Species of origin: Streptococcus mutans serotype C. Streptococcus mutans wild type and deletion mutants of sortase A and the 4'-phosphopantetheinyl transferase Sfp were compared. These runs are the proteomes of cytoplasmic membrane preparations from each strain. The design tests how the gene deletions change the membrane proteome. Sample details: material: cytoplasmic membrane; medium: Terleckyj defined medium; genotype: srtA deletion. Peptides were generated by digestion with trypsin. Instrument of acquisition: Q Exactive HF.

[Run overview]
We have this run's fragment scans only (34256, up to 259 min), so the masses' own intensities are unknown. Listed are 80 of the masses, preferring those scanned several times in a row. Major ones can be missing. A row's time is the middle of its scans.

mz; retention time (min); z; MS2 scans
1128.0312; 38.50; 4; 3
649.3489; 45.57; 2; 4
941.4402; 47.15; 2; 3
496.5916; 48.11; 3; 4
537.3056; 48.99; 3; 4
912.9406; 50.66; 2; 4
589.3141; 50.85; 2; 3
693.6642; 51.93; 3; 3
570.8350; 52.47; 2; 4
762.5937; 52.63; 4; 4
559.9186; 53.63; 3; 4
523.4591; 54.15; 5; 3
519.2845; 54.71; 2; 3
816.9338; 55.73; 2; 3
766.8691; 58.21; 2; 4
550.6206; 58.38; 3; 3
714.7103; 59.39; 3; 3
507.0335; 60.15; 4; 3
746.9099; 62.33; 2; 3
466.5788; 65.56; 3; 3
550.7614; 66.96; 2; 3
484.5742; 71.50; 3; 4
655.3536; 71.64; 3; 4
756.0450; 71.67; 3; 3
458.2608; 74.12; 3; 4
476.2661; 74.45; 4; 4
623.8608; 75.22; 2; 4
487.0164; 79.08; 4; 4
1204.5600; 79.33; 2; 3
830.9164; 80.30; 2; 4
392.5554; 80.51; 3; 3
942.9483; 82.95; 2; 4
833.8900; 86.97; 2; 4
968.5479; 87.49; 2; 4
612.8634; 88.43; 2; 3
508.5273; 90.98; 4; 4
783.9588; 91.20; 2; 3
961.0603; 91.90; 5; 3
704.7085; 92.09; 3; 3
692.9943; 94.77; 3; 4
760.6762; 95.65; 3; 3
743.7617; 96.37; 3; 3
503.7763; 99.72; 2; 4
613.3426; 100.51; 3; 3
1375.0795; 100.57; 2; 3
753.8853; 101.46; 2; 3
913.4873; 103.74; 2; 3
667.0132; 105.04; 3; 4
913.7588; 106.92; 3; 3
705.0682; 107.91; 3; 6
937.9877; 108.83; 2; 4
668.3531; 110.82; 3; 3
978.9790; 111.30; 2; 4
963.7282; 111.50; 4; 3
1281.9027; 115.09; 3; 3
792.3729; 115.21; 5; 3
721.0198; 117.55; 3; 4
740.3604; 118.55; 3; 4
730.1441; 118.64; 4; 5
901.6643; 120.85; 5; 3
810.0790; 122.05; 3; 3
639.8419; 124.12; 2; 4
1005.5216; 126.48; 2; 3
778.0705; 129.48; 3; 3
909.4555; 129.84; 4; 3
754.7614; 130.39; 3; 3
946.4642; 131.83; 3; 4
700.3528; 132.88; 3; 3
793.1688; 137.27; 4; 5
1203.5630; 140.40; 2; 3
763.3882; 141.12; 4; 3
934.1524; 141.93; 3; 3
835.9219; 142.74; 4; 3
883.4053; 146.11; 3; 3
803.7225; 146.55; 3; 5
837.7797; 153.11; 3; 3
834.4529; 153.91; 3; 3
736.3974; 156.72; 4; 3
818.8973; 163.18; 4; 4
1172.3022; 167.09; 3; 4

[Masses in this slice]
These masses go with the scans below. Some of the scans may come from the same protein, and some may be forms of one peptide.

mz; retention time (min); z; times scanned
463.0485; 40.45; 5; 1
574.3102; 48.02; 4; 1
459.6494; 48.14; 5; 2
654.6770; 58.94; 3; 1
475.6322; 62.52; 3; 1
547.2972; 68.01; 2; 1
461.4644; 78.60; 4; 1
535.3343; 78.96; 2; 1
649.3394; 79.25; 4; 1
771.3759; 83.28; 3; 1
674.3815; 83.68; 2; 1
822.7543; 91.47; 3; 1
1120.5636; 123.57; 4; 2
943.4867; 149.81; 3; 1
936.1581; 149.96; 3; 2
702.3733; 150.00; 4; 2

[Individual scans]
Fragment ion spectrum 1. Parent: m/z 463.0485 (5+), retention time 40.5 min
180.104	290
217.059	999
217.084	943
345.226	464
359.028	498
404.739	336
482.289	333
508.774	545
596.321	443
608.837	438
ID: IM[Oxidation]NKEELEEKEIVLNHGIR via the M+1 peak, probability 0.60
Peaks accounted for:
ion	m/z
y3	345.226
y7(2+)	404.739
y4	482.289
y5	596.321

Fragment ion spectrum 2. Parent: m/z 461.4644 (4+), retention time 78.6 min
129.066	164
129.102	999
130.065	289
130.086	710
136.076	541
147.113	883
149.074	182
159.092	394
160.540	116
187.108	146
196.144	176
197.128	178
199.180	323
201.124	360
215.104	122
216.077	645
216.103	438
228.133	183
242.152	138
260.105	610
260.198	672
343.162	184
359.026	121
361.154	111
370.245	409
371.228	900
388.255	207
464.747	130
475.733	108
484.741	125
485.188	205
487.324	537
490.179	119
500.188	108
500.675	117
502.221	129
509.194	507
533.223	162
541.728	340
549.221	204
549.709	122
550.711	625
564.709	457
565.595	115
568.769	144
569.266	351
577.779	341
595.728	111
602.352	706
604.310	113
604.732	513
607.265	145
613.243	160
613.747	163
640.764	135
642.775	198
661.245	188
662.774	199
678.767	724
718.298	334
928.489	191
ID: QVDEQAYM[Oxidation]EDLRAMK, probability 0.45; QVDEQAYMEDLRAM[Oxidation]K, probability 0.10
The peaks do not settle the modification site.
Peaks accounted for (best match):
ion	m/z
y1-18	129.102
y1-17	130.086
imm Y	136.076
y1	147.113
b2	228.133
b3	343.162
y9-18(2+)	577.779

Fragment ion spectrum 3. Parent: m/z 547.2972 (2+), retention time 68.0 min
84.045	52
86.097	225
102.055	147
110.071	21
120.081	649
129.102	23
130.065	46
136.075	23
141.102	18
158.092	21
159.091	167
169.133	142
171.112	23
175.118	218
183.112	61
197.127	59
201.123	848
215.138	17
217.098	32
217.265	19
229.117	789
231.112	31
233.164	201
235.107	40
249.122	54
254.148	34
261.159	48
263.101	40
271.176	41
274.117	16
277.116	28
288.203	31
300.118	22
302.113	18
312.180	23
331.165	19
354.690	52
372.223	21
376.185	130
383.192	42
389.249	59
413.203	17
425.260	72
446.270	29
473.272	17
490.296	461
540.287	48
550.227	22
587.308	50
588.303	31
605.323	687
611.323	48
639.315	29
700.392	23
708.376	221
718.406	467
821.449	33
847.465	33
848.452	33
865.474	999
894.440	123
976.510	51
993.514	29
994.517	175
ID: VEFLDTTLR, probability 0.99
Peaks accounted for:
ion	m/z
imm E-18	84.045
imm L/I	86.097
imm E	102.055
imm F	120.081
y1-17	158.092
y1	175.118
internal TL-18	197.127
a2	201.123
internal TL	215.138
b2	229.117
internal FL-28	233.164
internal EF-28	249.122
internal FL	261.159
y2-17	271.176
internal EF	277.116
y2	288.203
y3-17	372.223
b3	376.185
y3	389.249
y4-17	473.272
y4	490.296
y5-18	587.308
y5-17	588.303
y5	605.323
y6-18	700.392
y6	718.406
y7-18	847.465
y7-17	848.452
y7	865.474
y8-18	976.510
y8	994.517
Likely interfering peptide: FDWTPVGEPADIHR (3+), giving b2 263.101, y3 425.260, y4 540.287, b4 550.227, y5 611.323, y6 708.376, y8 894.440, y9 993.514

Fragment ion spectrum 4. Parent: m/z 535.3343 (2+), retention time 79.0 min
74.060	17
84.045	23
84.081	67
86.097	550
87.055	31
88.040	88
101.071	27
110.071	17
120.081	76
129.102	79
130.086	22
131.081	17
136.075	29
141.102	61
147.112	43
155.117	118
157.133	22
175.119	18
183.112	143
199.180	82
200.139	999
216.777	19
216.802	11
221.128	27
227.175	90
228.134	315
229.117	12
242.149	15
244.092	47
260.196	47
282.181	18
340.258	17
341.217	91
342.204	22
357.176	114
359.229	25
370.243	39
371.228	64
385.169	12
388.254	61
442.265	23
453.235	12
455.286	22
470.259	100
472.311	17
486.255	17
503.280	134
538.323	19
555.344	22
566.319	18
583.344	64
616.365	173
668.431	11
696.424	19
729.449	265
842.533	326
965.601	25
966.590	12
ID: NIILLDQLK, probability 0.99
Peaks accounted for:
ion	m/z
imm Q-17	84.045
imm K-17	84.081
imm L/I	86.097
a1	87.055
imm D	88.040
imm Q	101.071
y1-18	129.102
y1-17	130.086
y1	147.112
internal II-28	199.180
a2	200.139
internal II	227.175
b2	228.134
internal LD	229.117
internal QL	242.149
internal DQ	244.092
y2	260.196
internal IIL	340.258
b3	341.217
internal LLD	342.204
internal LDQ	357.176
y3-18	370.243
y3-17	371.228
y3	388.254
internal ILLD	455.286
internal LLDQ	470.259
y4-17	486.255
y4	503.280
y5	616.365
y6	729.449
y7	842.533

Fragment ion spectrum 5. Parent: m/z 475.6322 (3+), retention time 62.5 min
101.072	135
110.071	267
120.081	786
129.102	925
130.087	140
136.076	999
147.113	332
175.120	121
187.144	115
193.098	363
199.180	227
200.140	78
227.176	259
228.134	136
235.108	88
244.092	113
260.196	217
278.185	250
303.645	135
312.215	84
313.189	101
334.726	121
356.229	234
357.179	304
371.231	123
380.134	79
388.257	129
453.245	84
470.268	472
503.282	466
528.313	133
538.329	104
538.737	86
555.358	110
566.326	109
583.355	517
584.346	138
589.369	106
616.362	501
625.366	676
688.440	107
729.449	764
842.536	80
Against scan 4, this peptide measures about 355.22 Da heavier. The peaks in common include that scan's y1, y2, y3, y4, y5, y6 and y7. Shifted by that mass: that scan's b2 to 583.355 (b5 here).
ID: INKNIILLDQLK, probability 0.99
Peaks accounted for:
ion	m/z
imm Q	101.072
y1-18	129.102
y1-17	130.087
y1	147.113
a2	200.140
b2	228.134
y2	260.196
b3	356.229
internal LDQ	357.179
y3-17	371.231
y3	388.257
b4-17	453.245
b4	470.268
y4	503.282
a5	555.358
b5-17	566.326
b5	583.355
y5	616.362
y6	729.449
y7	842.536

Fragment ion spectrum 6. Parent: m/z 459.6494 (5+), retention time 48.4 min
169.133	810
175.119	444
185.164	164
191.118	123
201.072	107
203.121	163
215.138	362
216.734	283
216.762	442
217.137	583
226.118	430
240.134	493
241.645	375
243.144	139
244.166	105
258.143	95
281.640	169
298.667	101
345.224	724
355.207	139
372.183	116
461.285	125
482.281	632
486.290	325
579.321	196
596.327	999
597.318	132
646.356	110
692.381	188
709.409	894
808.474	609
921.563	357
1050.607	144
ID: IMNKEELEEKEIVLNHGIR, probability 0.90
Peaks accounted for:
ion	m/z
y1	175.119
a2	217.137
internal KE-18	240.134
y4(2+)	241.645
internal NK	243.144
internal KE	258.143
y5(2+)	298.667
y3	345.224
y6(2+)	355.207
y8(2+)	461.285
y4	482.281
y5	596.327
y6-17	692.381
y6	709.409
y7	808.474
y8	921.563
y9	1050.607

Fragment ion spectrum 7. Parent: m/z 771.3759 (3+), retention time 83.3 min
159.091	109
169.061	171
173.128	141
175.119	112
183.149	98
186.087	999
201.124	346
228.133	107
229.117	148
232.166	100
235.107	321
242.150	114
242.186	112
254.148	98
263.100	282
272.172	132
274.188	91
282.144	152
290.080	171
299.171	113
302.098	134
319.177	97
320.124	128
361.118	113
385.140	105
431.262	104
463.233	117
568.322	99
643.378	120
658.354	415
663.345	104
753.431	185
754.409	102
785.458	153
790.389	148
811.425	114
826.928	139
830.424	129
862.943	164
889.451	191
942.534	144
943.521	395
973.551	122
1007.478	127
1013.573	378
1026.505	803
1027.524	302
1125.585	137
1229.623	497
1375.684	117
ID: ANIC[Carbamidomethyl]EAGLDELVHVQQANAMK via the M+1 peak, probability 0.90
Peaks accounted for:
ion	m/z
b2-17	169.061
b2	186.087
internal AGL	242.150
b3-17	282.144
b3	299.171
internal C[Carbamidomethyl]EA	361.118
y4	463.233
y7	790.389
y15(2+)	826.928
y8	889.451
y9	1026.505
y10	1125.585

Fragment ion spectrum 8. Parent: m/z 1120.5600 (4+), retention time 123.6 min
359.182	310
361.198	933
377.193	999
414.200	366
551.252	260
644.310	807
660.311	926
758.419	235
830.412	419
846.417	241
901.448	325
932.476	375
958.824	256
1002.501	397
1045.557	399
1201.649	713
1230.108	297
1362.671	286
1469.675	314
ID: unknown

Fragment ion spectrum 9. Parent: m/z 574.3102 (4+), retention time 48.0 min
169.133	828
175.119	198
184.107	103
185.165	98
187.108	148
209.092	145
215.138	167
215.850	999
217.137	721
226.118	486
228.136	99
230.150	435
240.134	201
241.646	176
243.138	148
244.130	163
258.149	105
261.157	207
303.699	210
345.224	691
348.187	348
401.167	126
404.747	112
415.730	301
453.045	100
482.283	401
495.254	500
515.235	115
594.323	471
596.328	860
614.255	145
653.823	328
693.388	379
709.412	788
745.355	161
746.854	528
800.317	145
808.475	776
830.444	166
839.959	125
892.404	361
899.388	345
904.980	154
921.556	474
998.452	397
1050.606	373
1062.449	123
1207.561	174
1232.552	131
Same neutral mass as scan 6, at another charge and at about the same time. Shared peaks include scan 6's y3, y4, y4(2+), y5, y6, y7, y8 and y9.
ID: IMNKEELEEKEIVLNHGIR, probability 0.99
Peaks accounted for:
ion	m/z
y1	175.119
a2	217.137
y4(2+)	241.646
y3	345.224
y7(2+)	404.747
y4	482.283
y5	596.328
y6	709.412
b6	745.355
y7	808.475
y14(2+)	839.959
y8	921.556
y9	1050.606
Likely interfering peptide: TKADVDFDHVVFSNK (3+), giving b2 230.150, y2 261.157, y3 348.187, y4 495.254, y5 594.323, b8 892.404

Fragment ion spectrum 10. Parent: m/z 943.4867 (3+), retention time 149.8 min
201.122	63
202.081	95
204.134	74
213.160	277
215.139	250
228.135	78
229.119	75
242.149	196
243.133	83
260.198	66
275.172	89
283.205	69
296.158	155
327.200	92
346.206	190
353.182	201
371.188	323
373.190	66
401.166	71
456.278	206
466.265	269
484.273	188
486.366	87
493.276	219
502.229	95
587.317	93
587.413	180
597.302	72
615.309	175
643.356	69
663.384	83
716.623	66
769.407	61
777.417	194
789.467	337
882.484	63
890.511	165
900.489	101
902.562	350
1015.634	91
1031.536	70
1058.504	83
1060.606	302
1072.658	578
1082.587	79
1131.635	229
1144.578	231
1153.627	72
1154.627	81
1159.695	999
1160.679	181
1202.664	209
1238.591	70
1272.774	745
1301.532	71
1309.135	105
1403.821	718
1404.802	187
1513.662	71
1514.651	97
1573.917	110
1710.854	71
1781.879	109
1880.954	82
ID: VINSGATAAYVAEDELAAGLLNGLFAAGK + a sodium ion in place of a proton (+21.982 Da) (site open), probability 0.90
Peaks accounted for:
ion	m/z
y2	204.134
b2	213.160
internal AGL	242.149
y3	275.172
b3	327.200
y4	346.206
y5	493.276
y7	663.384
y8	777.417
y9	890.511
y11	1060.606
y12	1131.635
y13	1202.664
b15	1513.662
y17	1710.854
y18	1781.879
y19	1880.954

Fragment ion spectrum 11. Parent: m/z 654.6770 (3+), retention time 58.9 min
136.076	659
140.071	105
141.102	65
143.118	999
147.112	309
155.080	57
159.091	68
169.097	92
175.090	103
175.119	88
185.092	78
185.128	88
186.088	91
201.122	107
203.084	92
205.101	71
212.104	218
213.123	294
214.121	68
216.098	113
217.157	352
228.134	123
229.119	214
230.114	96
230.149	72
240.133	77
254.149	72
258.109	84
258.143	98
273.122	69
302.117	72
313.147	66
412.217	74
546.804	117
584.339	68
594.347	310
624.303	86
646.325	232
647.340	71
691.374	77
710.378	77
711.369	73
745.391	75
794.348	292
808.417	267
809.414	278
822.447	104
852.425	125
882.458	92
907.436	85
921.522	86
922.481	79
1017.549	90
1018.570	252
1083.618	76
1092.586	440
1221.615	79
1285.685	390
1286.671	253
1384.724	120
ID: QTINANVEPLHVANWQK, probability 0.90
Peaks accounted for:
ion	m/z
y1	147.112
imm W	159.091
b2-18	212.104
b2	230.114
y2-17	258.143
y9(2+)	546.804
b6-18	624.303
y5	646.325
y6	745.391
b8-18	852.425
y7	882.458
y9	1092.586
y10	1221.615

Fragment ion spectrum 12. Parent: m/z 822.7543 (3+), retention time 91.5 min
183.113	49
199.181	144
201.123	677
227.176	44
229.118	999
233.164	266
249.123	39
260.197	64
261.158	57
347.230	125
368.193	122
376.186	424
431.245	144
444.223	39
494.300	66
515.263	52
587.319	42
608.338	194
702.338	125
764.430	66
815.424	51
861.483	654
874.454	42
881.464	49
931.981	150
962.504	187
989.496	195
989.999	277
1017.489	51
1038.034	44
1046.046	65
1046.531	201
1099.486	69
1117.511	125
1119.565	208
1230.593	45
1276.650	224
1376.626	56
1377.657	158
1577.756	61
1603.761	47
ID: VEFLDTTLRDGEQTPGVNFSIK, probability 0.99
Peaks accounted for:
ion	m/z
a2	201.123
b2	229.118
internal FL-28	233.164
y2	260.197
internal FL	261.158
y3	347.230
internal PGVN	368.193
b3	376.186
y8(2+)	431.245
y4	494.300
internal PGVNF	515.263
y5	608.338
y7	764.430
y8	861.483
y16(2+)	881.464
y17(2+)	931.981
y18(2+)	989.496
y18(2+)+i	989.999
y19(2+)	1046.046
y20(2+)	1119.565
b11-17	1230.593
y12	1276.650

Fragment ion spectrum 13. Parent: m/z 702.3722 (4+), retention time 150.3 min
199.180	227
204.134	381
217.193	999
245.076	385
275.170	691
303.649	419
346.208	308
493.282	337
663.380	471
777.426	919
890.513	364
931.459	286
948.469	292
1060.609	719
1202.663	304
Compared with scan 10, this peptide measures about 21.98 Da lighter. The peaks in common include scan 10's y2, y3, y4, y5, y7, y8, y9 and y11.
ID: VINSGATAAYVAEDELAAGLLNGLFAAGK, probability 0.90
Peaks accounted for:
ion	m/z
y2	204.134
internal ED	245.076
y3	275.170
y4	346.208
y5	493.282
y7	663.380
y8	777.426
y9	890.513
b10-17	931.459
b10	948.469
y11	1060.609

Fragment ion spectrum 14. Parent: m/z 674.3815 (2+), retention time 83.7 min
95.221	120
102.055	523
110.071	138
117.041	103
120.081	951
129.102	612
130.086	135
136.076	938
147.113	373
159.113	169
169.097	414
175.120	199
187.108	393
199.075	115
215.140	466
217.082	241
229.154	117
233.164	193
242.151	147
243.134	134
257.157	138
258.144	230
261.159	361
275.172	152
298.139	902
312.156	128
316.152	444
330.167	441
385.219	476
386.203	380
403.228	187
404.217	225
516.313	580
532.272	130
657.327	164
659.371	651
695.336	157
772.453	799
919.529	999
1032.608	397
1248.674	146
ID: SVEIKAMLELSK, probability 0.90
Peaks accounted for:
ion	m/z
imm E	102.055
y1-18	129.102
y1-17	130.086
y1	147.113
a2	159.113
b2-18	169.097
b2	187.108
b3-18	298.139
internal ELS-18	312.156
b3	316.152
internal ELS	330.167
y8	919.529
y9	1032.608

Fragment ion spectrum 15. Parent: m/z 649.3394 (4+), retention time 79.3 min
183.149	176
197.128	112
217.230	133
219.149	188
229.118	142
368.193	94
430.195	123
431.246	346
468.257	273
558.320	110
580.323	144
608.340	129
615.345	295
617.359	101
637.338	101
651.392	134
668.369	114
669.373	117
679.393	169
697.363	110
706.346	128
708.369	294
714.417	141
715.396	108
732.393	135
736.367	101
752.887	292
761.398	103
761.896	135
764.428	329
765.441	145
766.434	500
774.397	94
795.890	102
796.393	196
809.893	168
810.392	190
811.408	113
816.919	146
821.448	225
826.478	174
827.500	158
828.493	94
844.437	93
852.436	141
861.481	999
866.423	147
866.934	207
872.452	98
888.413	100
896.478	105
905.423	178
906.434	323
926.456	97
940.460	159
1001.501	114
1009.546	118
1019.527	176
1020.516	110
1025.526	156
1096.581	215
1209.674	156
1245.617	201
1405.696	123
Relative to scan 12, this peptide measures about 128.09 Da heavier. Shared peaks include that scan's y5, y7, y8 and y8(2+).
ID: KVEFLDTTLRDGEQTPGVNFSIK, probability 0.90
Peaks accounted for:
ion	m/z
internal PGVN	368.193
y8(2+)	431.246
y5	608.340
b5	617.359
b6	732.393
b13(2+)	752.887
y7	764.428
y14(2+)	774.397
b14(2+)	816.919
y8	861.481
y16-18(2+)	872.452
Likely interfering peptide: HLESLGAIVEEVSLPHSK (3+), giving y4 468.257, y6 668.369, b7 708.369, b8 821.448, y8 896.478, y9 1025.526

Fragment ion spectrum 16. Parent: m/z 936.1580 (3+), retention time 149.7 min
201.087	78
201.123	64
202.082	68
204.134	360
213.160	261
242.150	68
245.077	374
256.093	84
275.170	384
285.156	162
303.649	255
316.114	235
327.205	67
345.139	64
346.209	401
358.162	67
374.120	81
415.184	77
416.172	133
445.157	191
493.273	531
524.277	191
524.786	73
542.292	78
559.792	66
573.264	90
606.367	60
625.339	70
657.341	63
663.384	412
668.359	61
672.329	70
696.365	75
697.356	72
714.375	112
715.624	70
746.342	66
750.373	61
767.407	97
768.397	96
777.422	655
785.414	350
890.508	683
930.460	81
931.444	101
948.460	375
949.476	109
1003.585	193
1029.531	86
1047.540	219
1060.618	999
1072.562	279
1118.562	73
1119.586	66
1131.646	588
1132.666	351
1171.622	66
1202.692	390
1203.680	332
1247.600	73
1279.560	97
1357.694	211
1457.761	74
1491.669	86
The same neutral mass as scan 13, at another charge. Recurring here: that scan's y2, y3, y4, y5, y7, y8, y9 and y11.
ID: VINSGATAAYVAEDELAAGLLNGLFAAGK, probability 0.99
Peaks accounted for:
ion	m/z
internal AE	201.087
internal NS	202.082
y2	204.134
b2	213.160
internal AGL	242.150
internal ED	245.077
y3	275.170
internal LNG	285.156
internal AED	316.114
b3	327.205
y4	346.209
internal DEL	358.162
internal EDE	374.120
internal VAED	415.184
internal AEDE	445.157
y5	493.273
b6-18	524.277
b6	542.292
y6	606.367
b7-18	625.339
y7	663.384
b8-18	696.365
b8-17	697.356
b8	714.375
b9-18	767.407
b9-17	768.397
y8	777.422
b9	785.414
y9	890.508
b10-18	930.460
b10-17	931.444
b10	948.460
y10	1003.585
b11-18	1029.531
b11	1047.540
y11	1060.618
y12	1131.646
y13	1202.692
b15	1491.669
Likely interfering peptide: DSAAAVDAVFSAVSSYLAK (2+), giving b4 345.139, y6 668.359, y10 1072.562, y13 1357.694

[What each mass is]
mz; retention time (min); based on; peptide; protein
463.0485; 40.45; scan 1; IM[Oxidation]NKEELEEKEIVLNHGIR via the M+1 peak (uncertain); ccpA, if the peptide is right
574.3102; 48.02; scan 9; IMNKEELEEKEIVLNHGIR; ccpA
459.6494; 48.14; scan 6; IMNKEELEEKEIVLNHGIR; ccpA
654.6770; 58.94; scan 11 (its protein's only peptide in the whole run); QTINANVEPLHVANWQK; Methyltransferase domain-containing protein (A0AAX1K4E8) (rests on one peptide)
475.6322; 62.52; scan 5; INKNIILLDQLK; DUF1827 family protein (A0AAX1JZI8)
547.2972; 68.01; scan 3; VEFLDTTLR; leuA
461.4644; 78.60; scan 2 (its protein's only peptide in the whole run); QVDEQAYM[Oxidation]EDLRAMK (only a guess); Uncharacterized protein (Q8DW77), if the peptide is right (rests on one peptide)
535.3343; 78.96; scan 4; NIILLDQLK; DUF1827 family protein (A0AAX1JZI8)
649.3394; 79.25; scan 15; KVEFLDTTLRDGEQTPGVNFSIK; leuA
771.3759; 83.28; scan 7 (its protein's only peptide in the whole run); ANIC[Carbamidomethyl]EAGLDELVHVQQANAMK via the M+1 peak; Methyltransferase domain-containing protein (A0AAX1K4E8) (rests on one peptide)
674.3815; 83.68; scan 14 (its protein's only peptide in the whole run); SVEIKAMLELSK; radC (rests on one peptide)
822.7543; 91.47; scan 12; VEFLDTTLRDGEQTPGVNFSIK; leuA
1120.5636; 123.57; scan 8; unassigned; -
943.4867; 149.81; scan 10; VINSGATAAYVAEDELAAGLLNGLFAAGK with a sodium ion in place of a proton (+21.982 Da); the site is not settled; ccpA
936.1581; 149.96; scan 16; VINSGATAAYVAEDELAAGLLNGLFAAGK; ccpA
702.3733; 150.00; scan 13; VINSGATAAYVAEDELAAGLLNGLFAAGK; ccpA

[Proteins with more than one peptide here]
- Scans 3, 12 and 15: 3 peptides of 2-isopropylmalate synthase (leuA, A0AAX1K392). These scans cover residues 3-25 of its 521 residues.
- Scans 4 and 5: 2 peptides of DUF1827 family protein (IGS65_005145, A0AAX1JZI8). These scans cover residues 73-84 of its 100 residues.
- Scans 6, 9, 10, 13 and 16: 2 peptides of Catabolite control protein A (ccpA, O07329). These scans cover residues 236-264 and 309-327 of its 333 residues. Scan 1 may belong here too.
- Scans 7 and 11: 2 peptides of Methyltransferase domain-containing protein (IGS65_001825, A0AAX1K4E8). These scans cover residues 79-99 and 162-178 of its 251 residues.